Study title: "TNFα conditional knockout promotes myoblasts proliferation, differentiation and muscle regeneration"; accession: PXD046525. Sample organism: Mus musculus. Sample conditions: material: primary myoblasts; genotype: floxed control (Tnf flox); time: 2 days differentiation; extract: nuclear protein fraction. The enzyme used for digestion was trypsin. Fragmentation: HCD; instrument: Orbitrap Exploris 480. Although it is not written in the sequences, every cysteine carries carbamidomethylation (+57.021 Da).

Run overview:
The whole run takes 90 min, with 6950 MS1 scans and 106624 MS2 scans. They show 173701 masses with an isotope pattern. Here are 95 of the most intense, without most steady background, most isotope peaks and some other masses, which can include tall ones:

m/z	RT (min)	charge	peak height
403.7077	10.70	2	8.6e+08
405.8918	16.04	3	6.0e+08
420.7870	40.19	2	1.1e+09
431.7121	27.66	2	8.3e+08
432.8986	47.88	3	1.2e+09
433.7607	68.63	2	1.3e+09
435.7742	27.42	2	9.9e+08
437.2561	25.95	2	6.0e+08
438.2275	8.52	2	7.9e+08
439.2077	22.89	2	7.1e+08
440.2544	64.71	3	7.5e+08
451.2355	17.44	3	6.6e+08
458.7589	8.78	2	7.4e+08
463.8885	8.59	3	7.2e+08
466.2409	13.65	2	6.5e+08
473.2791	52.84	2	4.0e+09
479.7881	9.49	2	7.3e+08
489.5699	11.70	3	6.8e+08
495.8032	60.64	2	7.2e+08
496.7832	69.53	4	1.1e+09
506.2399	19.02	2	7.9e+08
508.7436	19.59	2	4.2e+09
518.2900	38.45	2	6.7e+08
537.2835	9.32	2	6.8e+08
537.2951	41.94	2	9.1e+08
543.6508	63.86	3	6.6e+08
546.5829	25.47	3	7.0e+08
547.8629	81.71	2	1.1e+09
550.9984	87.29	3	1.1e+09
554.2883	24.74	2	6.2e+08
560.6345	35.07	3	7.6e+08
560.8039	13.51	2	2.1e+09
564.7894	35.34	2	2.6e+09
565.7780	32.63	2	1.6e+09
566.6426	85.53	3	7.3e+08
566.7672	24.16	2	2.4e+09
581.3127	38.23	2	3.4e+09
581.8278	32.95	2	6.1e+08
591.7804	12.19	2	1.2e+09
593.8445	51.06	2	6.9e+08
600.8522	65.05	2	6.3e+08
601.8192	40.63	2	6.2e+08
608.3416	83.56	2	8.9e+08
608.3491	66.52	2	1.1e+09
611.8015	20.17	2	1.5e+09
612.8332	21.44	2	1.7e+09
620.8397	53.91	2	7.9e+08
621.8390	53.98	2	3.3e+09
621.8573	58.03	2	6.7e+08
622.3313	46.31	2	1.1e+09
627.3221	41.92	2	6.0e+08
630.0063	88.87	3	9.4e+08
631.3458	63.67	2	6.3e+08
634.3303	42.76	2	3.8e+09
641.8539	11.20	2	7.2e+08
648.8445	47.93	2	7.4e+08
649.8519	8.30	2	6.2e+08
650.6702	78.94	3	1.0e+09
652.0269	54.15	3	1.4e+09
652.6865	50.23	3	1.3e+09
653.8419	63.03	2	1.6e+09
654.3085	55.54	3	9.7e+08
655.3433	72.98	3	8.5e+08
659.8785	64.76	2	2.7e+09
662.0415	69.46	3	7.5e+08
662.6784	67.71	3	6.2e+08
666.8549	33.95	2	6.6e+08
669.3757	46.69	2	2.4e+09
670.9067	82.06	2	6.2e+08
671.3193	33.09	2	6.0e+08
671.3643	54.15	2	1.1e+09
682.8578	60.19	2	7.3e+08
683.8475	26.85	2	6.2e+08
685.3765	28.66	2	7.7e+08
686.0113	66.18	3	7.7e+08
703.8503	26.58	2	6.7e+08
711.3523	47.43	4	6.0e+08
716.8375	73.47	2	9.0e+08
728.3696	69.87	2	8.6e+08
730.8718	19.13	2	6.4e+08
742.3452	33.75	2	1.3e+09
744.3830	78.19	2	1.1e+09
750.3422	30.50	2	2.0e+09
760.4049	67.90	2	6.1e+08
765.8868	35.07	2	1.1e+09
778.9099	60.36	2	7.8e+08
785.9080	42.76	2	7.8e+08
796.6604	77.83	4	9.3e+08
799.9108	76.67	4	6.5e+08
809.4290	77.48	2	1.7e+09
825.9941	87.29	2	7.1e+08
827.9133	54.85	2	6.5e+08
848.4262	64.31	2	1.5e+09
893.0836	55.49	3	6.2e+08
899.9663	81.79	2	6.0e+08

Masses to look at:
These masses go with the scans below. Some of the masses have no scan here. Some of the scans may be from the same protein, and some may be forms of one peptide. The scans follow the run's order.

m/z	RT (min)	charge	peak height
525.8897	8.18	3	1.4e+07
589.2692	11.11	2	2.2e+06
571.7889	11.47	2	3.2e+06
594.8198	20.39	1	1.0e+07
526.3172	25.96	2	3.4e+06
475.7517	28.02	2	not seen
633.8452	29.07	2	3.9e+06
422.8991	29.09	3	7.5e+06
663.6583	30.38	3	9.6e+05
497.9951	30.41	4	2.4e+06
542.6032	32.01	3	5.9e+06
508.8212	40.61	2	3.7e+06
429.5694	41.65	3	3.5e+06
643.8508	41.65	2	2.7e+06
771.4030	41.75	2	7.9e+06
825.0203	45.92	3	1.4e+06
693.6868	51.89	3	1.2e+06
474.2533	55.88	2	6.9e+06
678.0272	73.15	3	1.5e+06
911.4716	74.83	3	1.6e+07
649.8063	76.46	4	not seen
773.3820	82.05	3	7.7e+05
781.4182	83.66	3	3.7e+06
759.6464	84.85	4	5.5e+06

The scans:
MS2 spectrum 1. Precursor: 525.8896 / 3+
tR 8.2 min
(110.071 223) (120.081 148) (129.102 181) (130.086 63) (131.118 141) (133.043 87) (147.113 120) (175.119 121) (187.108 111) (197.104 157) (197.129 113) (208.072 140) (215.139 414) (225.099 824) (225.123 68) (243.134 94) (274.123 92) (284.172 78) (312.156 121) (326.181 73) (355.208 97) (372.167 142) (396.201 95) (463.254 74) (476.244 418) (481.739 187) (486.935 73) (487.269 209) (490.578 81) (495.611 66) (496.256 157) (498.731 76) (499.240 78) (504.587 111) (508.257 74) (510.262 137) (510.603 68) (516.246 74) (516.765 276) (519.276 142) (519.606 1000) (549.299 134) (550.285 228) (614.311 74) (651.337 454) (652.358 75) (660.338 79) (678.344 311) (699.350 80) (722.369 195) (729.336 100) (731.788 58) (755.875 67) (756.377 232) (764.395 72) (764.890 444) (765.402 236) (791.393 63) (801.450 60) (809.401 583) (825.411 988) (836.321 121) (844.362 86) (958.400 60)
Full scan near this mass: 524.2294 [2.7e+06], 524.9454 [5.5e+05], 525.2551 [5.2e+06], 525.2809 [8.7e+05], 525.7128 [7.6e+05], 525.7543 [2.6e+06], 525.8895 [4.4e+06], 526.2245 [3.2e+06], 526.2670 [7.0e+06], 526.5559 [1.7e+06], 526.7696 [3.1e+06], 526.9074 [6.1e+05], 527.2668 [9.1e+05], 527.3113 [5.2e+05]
Suggested sequence: LCETNNDDCVAHK
Confidence: fairly high
From: Slit homolog 3 protein (Slit3, Q9WVB4)
Peak assignments: 147.113 y1, 284.172 y2, 355.208 y3, 614.311 y5, 729.336 y6, 844.362 y7, 958.400 y8, 731.788 y12++, 274.123 b2, 129.102 y1-H2O, 130.086 y1-NH3, 110.071 immonium H, 133.043 immonium C(cam)

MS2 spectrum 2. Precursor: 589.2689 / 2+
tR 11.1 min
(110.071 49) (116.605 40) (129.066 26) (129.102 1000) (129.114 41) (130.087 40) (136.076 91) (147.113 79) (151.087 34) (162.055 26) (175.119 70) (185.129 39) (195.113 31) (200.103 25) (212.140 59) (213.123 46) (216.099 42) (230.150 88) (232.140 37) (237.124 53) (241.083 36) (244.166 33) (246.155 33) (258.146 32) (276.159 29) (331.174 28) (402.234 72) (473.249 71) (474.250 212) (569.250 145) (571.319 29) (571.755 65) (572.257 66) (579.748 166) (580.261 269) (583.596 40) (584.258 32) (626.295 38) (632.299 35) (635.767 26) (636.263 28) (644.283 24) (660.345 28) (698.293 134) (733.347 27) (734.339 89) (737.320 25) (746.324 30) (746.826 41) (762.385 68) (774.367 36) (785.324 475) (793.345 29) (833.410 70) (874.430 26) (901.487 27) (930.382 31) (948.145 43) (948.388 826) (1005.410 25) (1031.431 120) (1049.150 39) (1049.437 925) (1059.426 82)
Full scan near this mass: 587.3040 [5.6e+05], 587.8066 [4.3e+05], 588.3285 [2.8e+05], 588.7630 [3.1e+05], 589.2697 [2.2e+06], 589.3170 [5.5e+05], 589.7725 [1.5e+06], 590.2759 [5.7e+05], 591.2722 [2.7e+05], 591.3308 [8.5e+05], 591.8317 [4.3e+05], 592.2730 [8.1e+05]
Suggested sequence: KTYSEFCSR
Confidence: high
From: Rho guanine nucleotide exchange factor 2 (Arhgef2, Q60875)
Peak assignments: 175.119 y1, 569.250 y4, 698.293 y5, 785.324 y6, 948.388 y7, 1049.437 y8, 230.150 b2, 930.382 y7-H2O, 1031.431 y8-H2O, 212.140 b2-H2O, 213.123 b2-NH3, 580.261 precursor-H2O++, 129.114 immonium R, 136.076 immonium Y

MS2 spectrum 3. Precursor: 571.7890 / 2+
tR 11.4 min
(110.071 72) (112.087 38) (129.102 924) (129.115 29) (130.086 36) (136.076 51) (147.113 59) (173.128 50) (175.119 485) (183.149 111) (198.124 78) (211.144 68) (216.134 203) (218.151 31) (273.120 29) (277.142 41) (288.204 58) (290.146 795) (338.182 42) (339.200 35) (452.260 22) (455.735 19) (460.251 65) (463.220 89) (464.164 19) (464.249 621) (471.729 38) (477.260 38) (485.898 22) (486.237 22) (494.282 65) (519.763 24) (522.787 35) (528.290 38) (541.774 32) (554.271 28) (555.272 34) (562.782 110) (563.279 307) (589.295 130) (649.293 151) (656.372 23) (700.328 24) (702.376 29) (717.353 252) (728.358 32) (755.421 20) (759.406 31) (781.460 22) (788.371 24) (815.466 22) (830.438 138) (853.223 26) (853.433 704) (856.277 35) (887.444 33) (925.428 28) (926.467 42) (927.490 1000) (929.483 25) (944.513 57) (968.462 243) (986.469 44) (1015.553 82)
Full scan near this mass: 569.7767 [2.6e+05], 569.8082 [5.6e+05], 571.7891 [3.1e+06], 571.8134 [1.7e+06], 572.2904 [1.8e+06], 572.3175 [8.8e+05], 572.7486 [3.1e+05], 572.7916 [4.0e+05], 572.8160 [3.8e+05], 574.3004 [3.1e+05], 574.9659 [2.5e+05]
Suggested sequence: SLHRPFDDR
Confidence: fairly high
From: Rho guanine nucleotide exchange factor 2 (Arhgef2, Q60875)
Peak assignments: 175.119 y1, 290.146 y2, 649.293 y5, 471.729 y7++, 338.182 b3, 494.282 b4, 853.433 b7, 968.462 b8, 273.120 y2-NH3, 788.371 y6-NH3, 925.428 y7-NH3, 463.220 y7-NH3++, 519.763 y8-NH3++, 477.260 b4-NH3, 173.128 a2, 562.782 precursor-H2O++, 563.279 precursor-NH3++, 110.071 immonium H, 112.087 immonium R-NH3, 129.115 immonium R

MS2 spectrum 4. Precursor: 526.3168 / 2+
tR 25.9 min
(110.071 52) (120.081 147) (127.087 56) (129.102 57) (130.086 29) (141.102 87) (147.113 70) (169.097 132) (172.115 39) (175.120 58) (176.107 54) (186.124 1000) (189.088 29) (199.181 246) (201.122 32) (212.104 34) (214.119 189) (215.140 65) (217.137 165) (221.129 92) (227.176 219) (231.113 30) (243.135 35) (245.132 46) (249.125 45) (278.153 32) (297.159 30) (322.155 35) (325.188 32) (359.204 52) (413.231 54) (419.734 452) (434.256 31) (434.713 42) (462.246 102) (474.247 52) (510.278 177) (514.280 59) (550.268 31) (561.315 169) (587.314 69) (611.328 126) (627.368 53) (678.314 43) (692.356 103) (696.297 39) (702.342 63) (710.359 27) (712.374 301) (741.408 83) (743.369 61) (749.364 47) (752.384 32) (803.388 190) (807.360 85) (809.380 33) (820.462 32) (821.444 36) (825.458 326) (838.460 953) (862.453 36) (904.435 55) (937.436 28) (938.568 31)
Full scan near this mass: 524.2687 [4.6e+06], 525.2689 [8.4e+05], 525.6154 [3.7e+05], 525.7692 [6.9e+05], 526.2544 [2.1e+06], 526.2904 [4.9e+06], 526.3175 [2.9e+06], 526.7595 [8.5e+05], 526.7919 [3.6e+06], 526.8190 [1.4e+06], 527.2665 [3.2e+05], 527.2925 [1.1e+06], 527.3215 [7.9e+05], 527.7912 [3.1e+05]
Suggested sequence: LLLTTPTHR
Confidence: high
From: Slit homolog 3 protein (Slit3, Q9WVB4)
Peak assignments: 175.120 y1, 510.278 y4, 611.328 y5, 712.374 y6, 825.458 y7, 227.176 b2, 297.159 y5-H2O++, 199.181 a2, 110.071 immonium H
Probably co-isolated: NVPNLHVMK (2+, m/z 526.29): 147.113 y1, 214.119 b2, 278.153 y2, 514.280 y4, 627.368 y5, 741.408 y6, 838.460 y7

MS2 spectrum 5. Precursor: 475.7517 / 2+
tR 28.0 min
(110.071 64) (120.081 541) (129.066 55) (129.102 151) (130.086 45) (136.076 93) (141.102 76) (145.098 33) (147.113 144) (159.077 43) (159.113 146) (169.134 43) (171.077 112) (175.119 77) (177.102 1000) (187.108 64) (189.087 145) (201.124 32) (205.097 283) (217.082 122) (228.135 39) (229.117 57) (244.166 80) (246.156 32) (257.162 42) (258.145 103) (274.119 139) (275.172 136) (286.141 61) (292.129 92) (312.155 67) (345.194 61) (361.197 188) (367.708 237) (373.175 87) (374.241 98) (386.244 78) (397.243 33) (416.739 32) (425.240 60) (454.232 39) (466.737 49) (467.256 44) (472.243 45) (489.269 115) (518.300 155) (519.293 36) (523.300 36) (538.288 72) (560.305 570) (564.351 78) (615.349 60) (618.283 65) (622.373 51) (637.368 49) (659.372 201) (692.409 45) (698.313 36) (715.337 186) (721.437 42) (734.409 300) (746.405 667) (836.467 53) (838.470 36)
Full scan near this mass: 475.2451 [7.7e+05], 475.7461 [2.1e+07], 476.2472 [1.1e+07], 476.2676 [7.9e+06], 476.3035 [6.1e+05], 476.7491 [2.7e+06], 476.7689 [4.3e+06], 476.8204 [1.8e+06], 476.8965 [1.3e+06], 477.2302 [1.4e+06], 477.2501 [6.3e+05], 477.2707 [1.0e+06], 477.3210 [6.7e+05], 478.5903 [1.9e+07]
Suggested sequence: GFSVADVQK
Confidence: high
From: Slit homolog 3 protein (Slit3, Q9WVB4)
Peak assignments: 147.113 y1, 275.172 y2, 374.241 y3, 489.269 y4, 560.305 y5, 659.372 y6, 746.405 y7, 205.097 b2, 292.129 b3, 129.102 y1-H2O, 130.086 y1-NH3, 257.162 y2-H2O, 258.145 y2-NH3, 472.243 y4-NH3, 274.119 b3-H2O, 177.102 a2, 159.113 int SV-CO, 187.108 int SV, 228.135 int VQ, 286.141 int VAD, 373.175 int SVAD, 120.081 immonium F
Probably co-isolated: KIEFPPPNEEAR (3+, m/z 476.25): 175.119 y1, 246.156 y2, 518.300 b4, 615.349 b5, 618.283 y5, 715.337 y6

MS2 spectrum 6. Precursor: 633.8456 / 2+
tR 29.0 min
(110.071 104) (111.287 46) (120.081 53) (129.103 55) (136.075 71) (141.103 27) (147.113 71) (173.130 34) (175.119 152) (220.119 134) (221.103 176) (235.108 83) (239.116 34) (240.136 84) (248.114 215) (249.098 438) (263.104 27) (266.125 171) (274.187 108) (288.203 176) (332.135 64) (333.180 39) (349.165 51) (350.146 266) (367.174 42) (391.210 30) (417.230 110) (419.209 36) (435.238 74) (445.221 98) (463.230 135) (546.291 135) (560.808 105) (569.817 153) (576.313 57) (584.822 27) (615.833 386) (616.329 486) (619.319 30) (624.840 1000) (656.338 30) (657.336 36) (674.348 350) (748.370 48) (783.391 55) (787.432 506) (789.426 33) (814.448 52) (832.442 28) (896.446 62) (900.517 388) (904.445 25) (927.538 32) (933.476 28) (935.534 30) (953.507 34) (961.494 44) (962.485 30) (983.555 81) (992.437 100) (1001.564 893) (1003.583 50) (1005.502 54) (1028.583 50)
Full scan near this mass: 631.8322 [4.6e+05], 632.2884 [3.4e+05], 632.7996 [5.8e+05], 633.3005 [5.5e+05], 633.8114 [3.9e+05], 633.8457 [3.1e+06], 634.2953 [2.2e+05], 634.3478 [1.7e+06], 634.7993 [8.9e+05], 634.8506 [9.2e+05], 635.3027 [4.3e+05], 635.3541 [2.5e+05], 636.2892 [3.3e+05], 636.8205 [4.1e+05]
Suggested sequence: QHTLLQEELR
Confidence: high
From: Rho guanine nucleotide exchange factor 2 (Arhgef2, Q60875)
Peak assignments: 175.119 y1, 288.203 y2, 546.291 y4, 674.348 y5, 787.432 y6, 900.517 y7, 1001.564 y8, 569.817 y9++, 266.125 b2, 367.174 b3, 656.338 y5-H2O, 983.555 y8-H2O, 560.808 y9-H2O++, 248.114 b2-H2O, 249.098 b2-NH3, 349.165 b3-H2O, 350.146 b3-NH3, 463.230 b4-NH3, 576.313 b5-NH3, 624.840 precursor-H2O++, 221.103 int HT-H2O, 239.116 int HT, 110.071 immonium H

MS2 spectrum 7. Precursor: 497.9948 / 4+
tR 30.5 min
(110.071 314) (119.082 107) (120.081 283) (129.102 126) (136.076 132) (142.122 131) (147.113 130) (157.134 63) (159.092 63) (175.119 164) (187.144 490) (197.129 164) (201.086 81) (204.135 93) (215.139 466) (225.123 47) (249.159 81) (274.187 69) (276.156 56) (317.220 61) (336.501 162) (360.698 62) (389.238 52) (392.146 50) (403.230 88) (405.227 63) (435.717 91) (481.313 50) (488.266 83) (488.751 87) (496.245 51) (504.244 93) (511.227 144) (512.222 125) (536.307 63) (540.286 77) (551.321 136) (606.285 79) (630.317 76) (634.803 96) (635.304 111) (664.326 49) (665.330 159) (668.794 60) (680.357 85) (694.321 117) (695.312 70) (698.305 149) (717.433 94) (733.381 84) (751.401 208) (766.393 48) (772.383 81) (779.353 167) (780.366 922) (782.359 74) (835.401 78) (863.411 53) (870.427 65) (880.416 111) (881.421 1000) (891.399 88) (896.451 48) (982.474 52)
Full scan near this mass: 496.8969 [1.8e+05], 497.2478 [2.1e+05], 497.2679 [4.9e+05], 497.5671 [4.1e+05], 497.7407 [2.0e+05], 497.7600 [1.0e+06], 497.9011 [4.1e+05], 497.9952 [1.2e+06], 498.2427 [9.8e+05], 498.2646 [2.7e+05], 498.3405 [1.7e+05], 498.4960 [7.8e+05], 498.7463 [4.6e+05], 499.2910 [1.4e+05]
Suggested sequence: (pyro)-QGADRPLGGFHGCIHEVR
Confidence: high
From: Slit homolog 3 protein (Slit3, Q9WVB4)
Peak assignments: 175.119 y1, 274.187 y2, 403.230 y3, 540.286 y4, 870.427 y7, 435.717 y7++, 504.244 y8++, 336.501 y8+++, 606.285 y10++, 634.803 y11++, 511.227 b5, 835.401 b9, 982.474 b10, 668.794 b13++, 110.071 immonium H, 120.081 immonium F, 635.304 y11++ isotope
Probably co-isolated: EIAEAYLGK (2+, m/z 497.27): 147.113 y1, 204.135 y2, 317.220 y3, 551.321 y5, 680.357 y6, 751.401 y7

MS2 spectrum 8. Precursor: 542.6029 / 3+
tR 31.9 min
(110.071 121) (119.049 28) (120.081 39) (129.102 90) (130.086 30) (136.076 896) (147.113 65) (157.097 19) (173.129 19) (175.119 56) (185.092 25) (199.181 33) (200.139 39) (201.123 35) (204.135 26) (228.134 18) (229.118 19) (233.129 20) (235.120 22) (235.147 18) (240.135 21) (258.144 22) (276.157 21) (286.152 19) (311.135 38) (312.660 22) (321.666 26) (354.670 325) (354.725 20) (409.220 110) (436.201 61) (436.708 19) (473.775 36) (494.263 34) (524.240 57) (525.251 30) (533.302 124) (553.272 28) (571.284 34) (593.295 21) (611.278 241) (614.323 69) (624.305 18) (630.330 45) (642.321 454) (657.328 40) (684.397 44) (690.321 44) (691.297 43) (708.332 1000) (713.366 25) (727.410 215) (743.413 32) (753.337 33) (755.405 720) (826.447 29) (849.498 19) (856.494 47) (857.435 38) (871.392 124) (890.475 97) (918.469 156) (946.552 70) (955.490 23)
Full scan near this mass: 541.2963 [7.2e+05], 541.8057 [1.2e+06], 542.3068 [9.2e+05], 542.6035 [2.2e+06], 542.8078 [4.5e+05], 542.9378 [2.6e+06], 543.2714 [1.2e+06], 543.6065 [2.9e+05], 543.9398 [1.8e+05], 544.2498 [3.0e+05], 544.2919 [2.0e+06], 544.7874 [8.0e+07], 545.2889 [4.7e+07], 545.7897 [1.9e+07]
Suggested sequence: ERPTSAIYPSDSFR
Confidence: high
From: Rho guanine nucleotide exchange factor 2 (Arhgef2, Q60875)
Peak assignments: 175.119 y1, 409.220 y3, 611.278 y5, 708.332 y6, 354.670 y6++, 871.392 y7, 436.201 y7++, 286.152 b2, 571.284 b5, 642.321 b6, 321.666 b6++, 755.405 b7, 918.469 b8, 690.321 y6-H2O, 553.272 b5-H2O, 624.305 b6-H2O, 312.660 b6-H2O++, 614.323 a6, 727.410 a7, 890.475 a8, 157.097 int PS-CO, 185.092 int PS, 120.081 immonium F, 136.076 immonium Y

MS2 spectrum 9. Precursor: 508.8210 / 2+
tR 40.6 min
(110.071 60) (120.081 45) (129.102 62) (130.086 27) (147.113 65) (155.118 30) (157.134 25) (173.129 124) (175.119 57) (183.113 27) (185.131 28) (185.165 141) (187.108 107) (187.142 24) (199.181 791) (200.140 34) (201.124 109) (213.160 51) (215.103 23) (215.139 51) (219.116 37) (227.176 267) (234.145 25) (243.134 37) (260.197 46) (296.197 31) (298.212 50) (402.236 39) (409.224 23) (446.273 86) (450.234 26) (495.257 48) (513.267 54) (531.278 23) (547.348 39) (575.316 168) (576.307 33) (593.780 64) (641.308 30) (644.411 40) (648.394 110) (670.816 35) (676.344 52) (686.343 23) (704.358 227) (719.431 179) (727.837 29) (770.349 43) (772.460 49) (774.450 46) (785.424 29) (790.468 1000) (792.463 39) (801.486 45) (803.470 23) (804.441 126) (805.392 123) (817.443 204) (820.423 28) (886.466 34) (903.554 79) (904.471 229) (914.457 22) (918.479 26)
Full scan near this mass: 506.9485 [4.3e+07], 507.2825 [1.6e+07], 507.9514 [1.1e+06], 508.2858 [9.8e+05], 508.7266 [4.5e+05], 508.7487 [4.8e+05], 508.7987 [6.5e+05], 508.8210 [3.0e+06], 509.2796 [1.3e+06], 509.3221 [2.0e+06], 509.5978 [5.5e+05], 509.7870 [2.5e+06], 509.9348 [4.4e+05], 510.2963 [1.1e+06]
Suggested sequence: LIAATTSVLK
Confidence: high
From: Cyclin-C (Ccnc, Q62447)
Peak assignments: 147.113 y1, 260.197 y2, 547.348 y5, 648.394 y6, 719.431 y7, 790.468 y8, 903.554 y9, 227.176 b2, 298.212 b3, 129.102 y1-H2O, 130.086 y1-NH3, 772.460 y8-H2O, 199.181 a2, 185.165 int VL-CO, 187.108 int SV, 213.160 int VL
Probably co-isolated: LSLEEGLTR (2+, m/z 509.28): 175.119 y1, 201.124 b2, 446.273 y4, 575.316 y5, 704.358 y6, 817.443 y7, 904.471 y8

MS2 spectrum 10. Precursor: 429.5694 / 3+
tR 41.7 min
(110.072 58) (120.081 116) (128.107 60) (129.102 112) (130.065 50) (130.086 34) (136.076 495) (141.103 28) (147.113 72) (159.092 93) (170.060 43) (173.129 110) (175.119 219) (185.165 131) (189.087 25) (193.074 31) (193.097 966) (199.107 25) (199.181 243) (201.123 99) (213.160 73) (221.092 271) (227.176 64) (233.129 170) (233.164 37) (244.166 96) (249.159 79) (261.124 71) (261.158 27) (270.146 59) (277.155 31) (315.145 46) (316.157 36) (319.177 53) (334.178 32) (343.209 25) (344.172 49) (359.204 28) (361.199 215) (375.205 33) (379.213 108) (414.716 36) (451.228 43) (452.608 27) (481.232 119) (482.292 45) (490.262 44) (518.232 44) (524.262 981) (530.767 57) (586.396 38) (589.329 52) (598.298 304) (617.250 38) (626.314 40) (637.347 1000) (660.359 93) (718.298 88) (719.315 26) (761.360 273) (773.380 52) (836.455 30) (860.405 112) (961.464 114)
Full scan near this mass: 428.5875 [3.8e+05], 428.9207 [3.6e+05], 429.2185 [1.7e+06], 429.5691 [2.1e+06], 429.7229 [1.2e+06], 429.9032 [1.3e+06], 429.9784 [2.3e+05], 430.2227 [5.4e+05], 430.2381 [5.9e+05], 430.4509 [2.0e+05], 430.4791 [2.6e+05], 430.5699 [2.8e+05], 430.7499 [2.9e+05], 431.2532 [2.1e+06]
Suggested sequence: ILVTSFNHMPK
Confidence: fairly high
From: Slit homolog 3 protein (Slit3, Q9WVB4)
Peak assignments: 147.113 y1, 244.166 y2, 375.205 y3, 626.314 y5, 773.380 y6, 860.405 y7, 961.464 y8, 481.232 y8++, 530.767 y9++, 227.176 b2, 129.102 y1-H2O, 130.086 y1-NH3, 199.181 a2, 110.072 immonium H, 120.081 immonium F

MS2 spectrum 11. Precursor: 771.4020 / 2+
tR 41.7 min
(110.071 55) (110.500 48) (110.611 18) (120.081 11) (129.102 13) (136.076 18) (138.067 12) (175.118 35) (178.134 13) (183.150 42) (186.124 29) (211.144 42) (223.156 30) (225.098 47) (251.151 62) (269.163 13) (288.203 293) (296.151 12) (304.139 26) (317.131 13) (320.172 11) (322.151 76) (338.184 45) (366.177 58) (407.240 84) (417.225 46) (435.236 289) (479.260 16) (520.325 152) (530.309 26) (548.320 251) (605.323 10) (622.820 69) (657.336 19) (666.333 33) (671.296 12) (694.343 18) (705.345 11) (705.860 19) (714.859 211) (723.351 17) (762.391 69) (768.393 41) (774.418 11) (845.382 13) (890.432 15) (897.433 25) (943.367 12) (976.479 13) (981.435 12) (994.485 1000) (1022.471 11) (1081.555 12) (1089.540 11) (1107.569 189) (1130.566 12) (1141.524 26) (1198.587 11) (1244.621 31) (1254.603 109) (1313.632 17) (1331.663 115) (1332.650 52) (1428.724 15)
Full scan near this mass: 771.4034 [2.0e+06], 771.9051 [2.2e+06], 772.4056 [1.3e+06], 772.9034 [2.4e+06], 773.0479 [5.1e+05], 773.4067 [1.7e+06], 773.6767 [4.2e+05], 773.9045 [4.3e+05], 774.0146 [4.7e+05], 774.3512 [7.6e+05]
Suggested sequence: IPSHLPEYTTDLR
Confidence: high
From: Slit homolog 3 protein (Slit3, Q9WVB4)
Peak assignments: 175.118 y1, 288.203 y2, 605.323 y5, 768.393 y6, 897.433 y7, 994.485 y8, 1107.569 y9, 1244.621 y10, 622.820 y10++, 1331.663 y11, 666.333 y11++, 1428.724 y12, 714.859 y12++, 211.144 b2, 435.236 b4, 548.320 b5, 774.418 b7, 1254.603 b11, 976.479 y8-H2O, 657.336 y11-H2O++, 705.860 y12-H2O++, 417.225 b4-H2O, 530.309 b5-H2O, 183.150 a2, 407.240 a4, 520.325 a5, 762.391 precursor-H2O++, 223.156 int HL-CO, 225.098 int SH, 251.151 int HL, 304.139 int PSH-H2O, 320.172 int SHL-H2O, 322.151 int PSH, 338.184 int SHL, 110.071 immonium H, 136.076 immonium Y

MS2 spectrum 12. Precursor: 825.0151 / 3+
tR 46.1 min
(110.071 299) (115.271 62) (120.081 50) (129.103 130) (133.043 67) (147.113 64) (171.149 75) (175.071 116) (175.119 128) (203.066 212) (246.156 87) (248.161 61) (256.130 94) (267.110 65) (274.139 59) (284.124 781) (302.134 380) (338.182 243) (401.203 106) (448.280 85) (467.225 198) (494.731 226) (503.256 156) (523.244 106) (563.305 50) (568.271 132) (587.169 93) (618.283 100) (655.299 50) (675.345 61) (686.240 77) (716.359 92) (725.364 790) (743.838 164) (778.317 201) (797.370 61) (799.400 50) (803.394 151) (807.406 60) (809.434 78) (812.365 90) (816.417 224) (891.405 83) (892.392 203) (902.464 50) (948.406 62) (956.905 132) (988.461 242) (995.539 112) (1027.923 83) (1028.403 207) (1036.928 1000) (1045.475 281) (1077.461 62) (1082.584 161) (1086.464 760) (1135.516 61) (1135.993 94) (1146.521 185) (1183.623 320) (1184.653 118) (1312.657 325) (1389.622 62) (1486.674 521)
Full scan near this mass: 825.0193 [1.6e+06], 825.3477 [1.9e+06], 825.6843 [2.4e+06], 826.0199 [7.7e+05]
Suggested sequence: DSVVCECHPGWTGPLCDQEAR
Confidence: high
From: Slit homolog 3 protein (Slit3, Q9WVB4)
Peak assignments: 175.119 y1, 246.156 y2, 503.256 y4, 618.283 y5, 778.317 y6, 891.405 y7, 988.461 y8, 494.731 y8++, 1045.475 y9, 523.244 y9++, 1146.521 y10, 1389.622 y12, 1486.674 y13, 743.838 y13++, 812.365 y14++, 892.392 y15++, 956.905 y16++, 1036.928 y17++, 1086.464 y18++, 1135.993 y19++, 203.066 b2, 302.134 b3, 401.203 b4, 948.406 y16-NH3++, 1027.923 y17-H2O++, 1028.403 y17-NH3++, 1077.461 y18-H2O++, 284.124 b3-H2O, 175.071 a2, 274.139 a3, 256.130 int TGP, 587.169 int CECH, 110.071 immonium H, 133.043 immonium C(cam)

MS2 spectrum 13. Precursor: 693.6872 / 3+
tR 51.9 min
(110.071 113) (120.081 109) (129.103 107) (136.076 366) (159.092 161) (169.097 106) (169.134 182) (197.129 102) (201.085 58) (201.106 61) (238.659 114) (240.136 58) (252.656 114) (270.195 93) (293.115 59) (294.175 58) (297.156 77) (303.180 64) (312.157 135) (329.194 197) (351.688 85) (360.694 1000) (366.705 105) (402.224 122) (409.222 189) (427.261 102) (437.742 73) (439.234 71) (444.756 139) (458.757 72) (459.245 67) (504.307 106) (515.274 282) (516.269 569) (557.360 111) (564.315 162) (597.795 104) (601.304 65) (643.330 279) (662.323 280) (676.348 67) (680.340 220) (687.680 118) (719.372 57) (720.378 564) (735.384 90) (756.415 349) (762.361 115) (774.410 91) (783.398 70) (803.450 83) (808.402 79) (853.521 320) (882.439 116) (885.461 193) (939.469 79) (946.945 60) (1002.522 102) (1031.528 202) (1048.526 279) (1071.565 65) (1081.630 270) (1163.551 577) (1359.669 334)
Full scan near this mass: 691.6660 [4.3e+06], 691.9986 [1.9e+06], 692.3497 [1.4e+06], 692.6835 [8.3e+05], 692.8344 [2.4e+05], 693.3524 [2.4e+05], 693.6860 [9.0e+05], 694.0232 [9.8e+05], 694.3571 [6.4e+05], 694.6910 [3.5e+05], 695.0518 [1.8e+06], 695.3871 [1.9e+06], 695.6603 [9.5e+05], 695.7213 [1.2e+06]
Suggested sequence: RIPHTDPVDYELQWGPR
Confidence: high
From: Non-structural maintenance of chromosomes element 3 homolog (Nsmce3, Q9CPR8)
Peak assignments: 329.194 y3, 515.274 y4, 643.330 y5, 756.415 y6, 885.461 y7, 1048.526 y8, 1163.551 y9, 1359.669 y11, 680.340 y11++, 270.195 b2, 504.307 b4, 252.656 b4++, 303.180 b5++, 720.378 b6, 360.694 b6++, 409.222 b7++, 458.757 b8++, 1031.528 b9, 516.269 b9++, 597.795 b10++, 662.323 b11++, 294.175 b5-H2O++, 351.688 b6-H2O++, 687.680 precursor-H2O+++, 169.134 int PV-CO, 197.129 int PV, 293.115 int YE, 312.157 int DPV, 110.071 immonium H, 136.076 immonium Y, 159.092 immonium W

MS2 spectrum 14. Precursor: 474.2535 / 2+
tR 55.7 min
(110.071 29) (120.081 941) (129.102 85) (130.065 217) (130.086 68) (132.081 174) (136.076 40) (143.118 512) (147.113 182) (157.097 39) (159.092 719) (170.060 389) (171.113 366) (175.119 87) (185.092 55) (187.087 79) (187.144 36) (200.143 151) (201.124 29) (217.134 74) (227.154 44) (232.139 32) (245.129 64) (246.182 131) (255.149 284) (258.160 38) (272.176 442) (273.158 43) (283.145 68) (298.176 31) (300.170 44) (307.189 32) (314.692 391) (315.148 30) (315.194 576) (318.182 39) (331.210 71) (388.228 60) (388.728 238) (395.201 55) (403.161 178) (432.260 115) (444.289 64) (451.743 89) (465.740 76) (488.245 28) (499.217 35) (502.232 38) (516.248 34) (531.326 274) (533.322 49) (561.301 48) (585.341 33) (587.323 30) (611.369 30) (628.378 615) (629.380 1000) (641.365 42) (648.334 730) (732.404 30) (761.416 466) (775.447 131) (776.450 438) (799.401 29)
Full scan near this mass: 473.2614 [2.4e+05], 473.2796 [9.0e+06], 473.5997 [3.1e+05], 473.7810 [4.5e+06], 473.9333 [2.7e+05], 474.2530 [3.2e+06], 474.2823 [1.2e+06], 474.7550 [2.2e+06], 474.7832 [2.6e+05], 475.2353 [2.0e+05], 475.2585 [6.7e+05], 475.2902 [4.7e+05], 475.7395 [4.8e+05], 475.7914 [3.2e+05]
Suggested sequence: WLSEWVK
Confidence: high
From: Slit homolog 3 protein (Slit3, Q9WVB4)
Peak assignments: 147.113 y1, 246.182 y2, 432.260 y3, 561.301 y4, 648.334 y5, 761.416 y6, 300.170 b2, 516.248 b4, 129.102 y1-H2O, 130.086 y1-NH3, 272.176 a2, 465.740 precursor-NH3++, 403.161 int SEW, 502.232 int SEWV, 159.092 immonium W

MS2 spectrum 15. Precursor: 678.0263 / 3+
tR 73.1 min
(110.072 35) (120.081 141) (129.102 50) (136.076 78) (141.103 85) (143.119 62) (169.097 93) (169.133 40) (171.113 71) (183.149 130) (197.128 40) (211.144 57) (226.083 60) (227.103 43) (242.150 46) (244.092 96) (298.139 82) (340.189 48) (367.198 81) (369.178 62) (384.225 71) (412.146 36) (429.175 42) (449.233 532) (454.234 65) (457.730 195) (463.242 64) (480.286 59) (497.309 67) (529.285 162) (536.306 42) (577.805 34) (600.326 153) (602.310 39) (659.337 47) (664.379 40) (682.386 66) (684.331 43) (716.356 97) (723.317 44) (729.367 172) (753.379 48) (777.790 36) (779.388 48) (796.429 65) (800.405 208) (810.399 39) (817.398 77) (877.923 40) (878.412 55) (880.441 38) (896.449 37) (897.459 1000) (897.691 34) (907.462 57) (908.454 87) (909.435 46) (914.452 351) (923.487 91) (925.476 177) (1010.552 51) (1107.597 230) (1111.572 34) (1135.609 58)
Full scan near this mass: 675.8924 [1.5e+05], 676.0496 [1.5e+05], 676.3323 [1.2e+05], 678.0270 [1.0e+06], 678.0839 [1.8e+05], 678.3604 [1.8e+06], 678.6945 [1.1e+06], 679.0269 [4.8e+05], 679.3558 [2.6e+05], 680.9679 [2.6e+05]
Suggested sequence: QLAALGQNEPLPAEAPWAR
Confidence: high
From: Rho guanine nucleotide exchange factor 2 (Arhgef2, Q60875)
Peak assignments: 529.285 y4, 600.326 y5, 729.367 y6, 800.405 y7, 897.459 y8, 449.233 y8++, 1010.552 y9, 1107.597 y10, 242.150 b2, 384.225 b4, 497.309 b5, 682.386 b7, 796.429 b8, 925.476 b9, 1135.609 b11, 367.198 b4-NH3, 480.286 b5-NH3, 664.379 b7-H2O, 907.462 b9-H2O, 908.454 b9-NH3, 141.103 int PA-CO, 143.119 int LG-CO, 169.097 int PA, 171.113 int LG, 183.149 int PL-CO, 211.144 int PL, 226.083 int NE-H2O, 227.103 int EP, 244.092 int NE, 298.139 int PAE, 340.189 int EPL, 369.178 int PAEA, 429.175 int GQNE, 454.234 int NEPL

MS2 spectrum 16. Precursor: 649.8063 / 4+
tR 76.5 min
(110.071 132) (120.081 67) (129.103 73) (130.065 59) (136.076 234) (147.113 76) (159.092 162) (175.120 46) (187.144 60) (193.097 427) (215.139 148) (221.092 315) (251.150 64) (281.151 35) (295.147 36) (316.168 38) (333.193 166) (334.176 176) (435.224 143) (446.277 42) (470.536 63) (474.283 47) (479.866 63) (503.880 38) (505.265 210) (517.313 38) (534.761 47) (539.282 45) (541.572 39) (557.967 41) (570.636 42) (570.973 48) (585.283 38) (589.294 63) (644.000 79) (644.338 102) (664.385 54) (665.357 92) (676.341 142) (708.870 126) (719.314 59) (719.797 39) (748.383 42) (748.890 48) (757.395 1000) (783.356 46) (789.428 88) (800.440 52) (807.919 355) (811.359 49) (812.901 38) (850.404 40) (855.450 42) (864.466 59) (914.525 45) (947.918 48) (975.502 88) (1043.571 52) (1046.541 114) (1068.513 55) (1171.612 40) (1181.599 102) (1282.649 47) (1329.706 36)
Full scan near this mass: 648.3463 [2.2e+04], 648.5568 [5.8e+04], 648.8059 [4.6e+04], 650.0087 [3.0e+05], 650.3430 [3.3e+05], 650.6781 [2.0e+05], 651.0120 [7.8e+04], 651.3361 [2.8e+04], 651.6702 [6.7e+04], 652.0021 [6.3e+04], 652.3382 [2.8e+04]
Suggested sequence: LHSNHLYCDCHLAWLSDWLR
Confidence: high
From: Slit homolog 3 protein (Slit3, Q9WVB4)
Peak assignments: 175.120 y1, 474.283 y3, 676.341 y5, 789.428 y6, 975.502 y7, 1046.541 y8, 947.918 y14++, 251.150 b2, 589.294 b5, 295.147 b5++, 479.866 b11+++, 811.359 b13++, 110.071 immonium H, 136.076 immonium Y, 159.092 immonium W
Probably co-isolated: GYLTPSSAQEHLFAIWK (3+, m/z 650.00): 147.113 y1, 221.092 b2, 333.193 y2, 334.176 b3, 435.224 b4, 446.277 y3, 517.313 y4, 664.385 y5, 914.525 y7, 1043.571 y8

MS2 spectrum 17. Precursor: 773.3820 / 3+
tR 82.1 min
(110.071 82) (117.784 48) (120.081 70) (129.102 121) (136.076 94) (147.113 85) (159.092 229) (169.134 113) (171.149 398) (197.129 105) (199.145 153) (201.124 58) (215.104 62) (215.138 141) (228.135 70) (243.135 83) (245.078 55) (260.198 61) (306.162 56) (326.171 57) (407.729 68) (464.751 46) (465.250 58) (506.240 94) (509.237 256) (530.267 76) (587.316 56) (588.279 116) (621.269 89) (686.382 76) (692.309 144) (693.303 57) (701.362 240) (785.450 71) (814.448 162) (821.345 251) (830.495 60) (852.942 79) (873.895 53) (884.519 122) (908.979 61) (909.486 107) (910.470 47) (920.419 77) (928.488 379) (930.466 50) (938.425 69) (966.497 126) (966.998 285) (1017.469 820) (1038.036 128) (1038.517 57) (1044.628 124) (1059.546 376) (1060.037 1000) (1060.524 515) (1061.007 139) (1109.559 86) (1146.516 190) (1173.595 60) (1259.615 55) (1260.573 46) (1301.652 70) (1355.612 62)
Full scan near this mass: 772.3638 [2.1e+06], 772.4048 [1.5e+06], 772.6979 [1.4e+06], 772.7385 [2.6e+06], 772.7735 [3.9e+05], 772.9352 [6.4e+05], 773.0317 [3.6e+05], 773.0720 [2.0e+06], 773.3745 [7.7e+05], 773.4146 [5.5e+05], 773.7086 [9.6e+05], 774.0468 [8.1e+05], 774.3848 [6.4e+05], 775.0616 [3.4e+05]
Suggested sequence: SHSYILINMLEPVEADAEMR
Confidence: high
From: Non-structural maintenance of chromosomes element 3 homolog (Nsmce3, Q9CPR8)
Peak assignments: 306.162 y2, 506.240 y4, 621.269 y5, 692.309 y6, 821.345 y7, 920.419 y8, 1017.469 y9, 509.237 y9++, 1146.516 y10, 1259.615 y11, 588.279 b5, 701.362 b6, 814.448 b7, 407.729 b7++, 928.488 b8, 464.751 b8++, 1059.546 b9, 530.267 b9++, 1301.652 b11, 1038.517 y18-H2O++, 910.470 b8-H2O, 169.134 int PV-CO, 197.129 int PV, 215.138 int LE-CO, 228.135 int IN, 243.135 int LE, 326.171 int EPV, 110.071 immonium H, 136.076 immonium Y

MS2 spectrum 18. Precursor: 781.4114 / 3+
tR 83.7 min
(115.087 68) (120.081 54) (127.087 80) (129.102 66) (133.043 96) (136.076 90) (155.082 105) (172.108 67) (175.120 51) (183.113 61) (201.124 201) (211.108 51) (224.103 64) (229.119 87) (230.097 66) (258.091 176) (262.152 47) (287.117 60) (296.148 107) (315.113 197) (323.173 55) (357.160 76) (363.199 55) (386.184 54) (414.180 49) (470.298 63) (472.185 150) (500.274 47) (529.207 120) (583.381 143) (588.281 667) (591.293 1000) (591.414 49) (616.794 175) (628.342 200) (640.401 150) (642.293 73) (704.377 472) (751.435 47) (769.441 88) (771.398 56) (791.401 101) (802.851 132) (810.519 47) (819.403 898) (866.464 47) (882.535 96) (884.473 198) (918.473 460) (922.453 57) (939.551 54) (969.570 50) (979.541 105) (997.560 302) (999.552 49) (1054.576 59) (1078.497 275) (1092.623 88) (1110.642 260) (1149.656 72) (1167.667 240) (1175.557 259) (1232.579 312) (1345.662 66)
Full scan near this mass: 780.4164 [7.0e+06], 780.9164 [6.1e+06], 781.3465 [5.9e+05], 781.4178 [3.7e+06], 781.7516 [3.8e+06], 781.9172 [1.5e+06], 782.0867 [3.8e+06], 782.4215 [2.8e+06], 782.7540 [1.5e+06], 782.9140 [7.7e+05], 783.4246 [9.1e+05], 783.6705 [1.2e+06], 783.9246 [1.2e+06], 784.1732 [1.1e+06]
Suggested sequence: EVEGLKDLLLGPCVDLPMTSR
Confidence: high
From: Rho guanine nucleotide exchange factor 2 (Arhgef2, Q60875)
Peak assignments: 175.120 y1, 262.152 y2, 363.199 y3, 591.293 y5, 296.148 y5++, 704.377 y6, 819.403 y7, 918.473 y8, 1078.497 y9, 1175.557 y10, 588.281 y10++, 1232.579 y11, 616.794 y11++, 1345.662 y12, 229.119 b2, 884.473 b8, 997.560 b9, 1110.642 b10, 1167.667 b11, 211.108 b2-H2O, 866.464 b8-H2O, 979.541 b9-H2O, 1092.623 b10-H2O, 1149.656 b11-H2O, 201.124 a2, 969.570 a9, 127.087 int GP-CO, 155.082 int GP, 230.097 int PC-CO, 258.091 int PC, 315.113 int GPC, 357.160 int PCV, 414.180 int GPCV, 470.298 int LKDL, 472.185 int PCVD, 133.043 immonium C(cam)

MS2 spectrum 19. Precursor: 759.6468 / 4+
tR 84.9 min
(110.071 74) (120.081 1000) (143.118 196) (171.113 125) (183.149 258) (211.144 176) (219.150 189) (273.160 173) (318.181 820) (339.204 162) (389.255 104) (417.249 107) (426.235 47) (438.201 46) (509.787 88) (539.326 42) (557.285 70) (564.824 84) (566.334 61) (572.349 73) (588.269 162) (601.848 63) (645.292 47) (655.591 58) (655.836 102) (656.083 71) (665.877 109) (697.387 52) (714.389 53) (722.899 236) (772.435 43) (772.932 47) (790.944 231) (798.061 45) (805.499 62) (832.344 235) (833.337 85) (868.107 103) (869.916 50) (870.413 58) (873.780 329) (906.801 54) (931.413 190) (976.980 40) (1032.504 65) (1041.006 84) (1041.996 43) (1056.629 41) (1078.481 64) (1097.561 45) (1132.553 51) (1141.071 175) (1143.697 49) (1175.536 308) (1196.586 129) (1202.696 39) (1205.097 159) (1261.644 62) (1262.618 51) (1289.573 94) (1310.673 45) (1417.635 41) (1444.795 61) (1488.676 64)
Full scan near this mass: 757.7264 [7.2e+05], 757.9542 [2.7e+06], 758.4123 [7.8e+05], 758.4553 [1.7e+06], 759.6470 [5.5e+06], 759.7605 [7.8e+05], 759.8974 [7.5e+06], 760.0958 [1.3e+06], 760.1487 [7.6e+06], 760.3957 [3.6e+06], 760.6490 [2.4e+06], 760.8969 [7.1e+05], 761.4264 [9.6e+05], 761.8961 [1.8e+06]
Suggested sequence: GLFVPLQSIQTLHLAQNPFVCDCHLK
Confidence: high
From: Slit homolog 3 protein (Slit3, Q9WVB4)
Peak assignments: 557.285 y4, 832.344 y6, 931.413 y7, 1078.481 y8, 1175.536 y9, 588.269 y9++, 1289.573 y10, 645.292 y10++, 1417.635 y11, 1488.676 y12, 869.916 y14++, 976.980 y16++, 1041.006 y17++, 1141.071 y19++, 1205.097 y20++, 1261.644 y21++, 873.780 y22+++, 906.801 y23+++, 171.113 b2, 318.181 b3, 417.249 b4, 1032.504 y17-NH3++, 1132.553 y19-NH3++, 1196.586 y20-NH3++, 143.118 a2, 389.255 a4, 183.149 int PL-CO, 211.144 int PL, 339.204 int PLQ, 426.235 int PLQS, 110.071 immonium H, 120.081 immonium F, 870.413 y14++ isotope

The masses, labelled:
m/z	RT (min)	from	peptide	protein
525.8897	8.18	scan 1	LCETNNDDCVAHK	Slit3
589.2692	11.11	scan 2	KTYSEFCSR	Arhgef2
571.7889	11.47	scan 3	SLHRPFDDR	Arhgef2
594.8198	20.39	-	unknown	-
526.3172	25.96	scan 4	LLLTTPTHR	Slit3
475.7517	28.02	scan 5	GFSVADVQK	Slit3
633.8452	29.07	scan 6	QHTLLQEELR	Arhgef2
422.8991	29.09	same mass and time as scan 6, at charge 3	QHTLLQEELR	Arhgef2
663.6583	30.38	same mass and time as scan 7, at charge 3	(pyro)-QGADRPLGGFHGCIHEVR	Slit3
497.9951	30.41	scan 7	(pyro)-QGADRPLGGFHGCIHEVR	Slit3
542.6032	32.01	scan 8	ERPTSAIYPSDSFR	Arhgef2
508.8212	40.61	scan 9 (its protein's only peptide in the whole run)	LIAATTSVLK	Ccnc (rests on one peptide)
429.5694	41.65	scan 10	ILVTSFNHMPK	Slit3
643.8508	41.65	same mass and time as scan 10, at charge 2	ILVTSFNHMPK	Slit3
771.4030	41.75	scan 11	IPSHLPEYTTDLR	Slit3
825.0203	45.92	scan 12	DSVVCECHPGWTGPLCDQEAR	Slit3
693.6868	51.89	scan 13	RIPHTDPVDYELQWGPR	Nsmce3
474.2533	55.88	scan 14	WLSEWVK	Slit3
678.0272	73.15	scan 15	QLAALGQNEPLPAEAPWAR	Arhgef2
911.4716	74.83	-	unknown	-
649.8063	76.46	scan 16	LHSNHLYCDCHLAWLSDWLR	Slit3
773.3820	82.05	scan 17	SHSYILINMLEPVEADAEMR	Nsmce3
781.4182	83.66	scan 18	EVEGLKDLLLGPCVDLPMTSR	Arhgef2
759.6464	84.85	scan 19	GLFVPLQSIQTLHLAQNPFVCDCHLK	Slit3

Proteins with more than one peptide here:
- Scans 1, 4, 5, 7, 10, 11, 12, 14, 16 and 19: 10 peptides of Slit homolog 3 protein (Slit3, Q9WVB4). These scans cover residues 196-206, 212-231, 250-258, 421-446, 526-538, 867-873, 894-902, 1070-1082, 1293-1310 and 1349-1369 of its 1523 residues.
- Scans 2, 3, 6, 8, 15 and 18: 6 peptides of Rho guanine nucleotide exchange factor 2 (Arhgef2, Q60875). These scans cover residues 118-131, 337-345, 662-682, 809-818, 858-876 and 916-924 of its 985 residues.
- Scans 13 and 17: 2 peptides of Non-structural maintenance of chromosomes element 3 homolog (Nsmce3, Q9CPR8). These scans cover residues 123-142 and 211-227 of its 279 residues.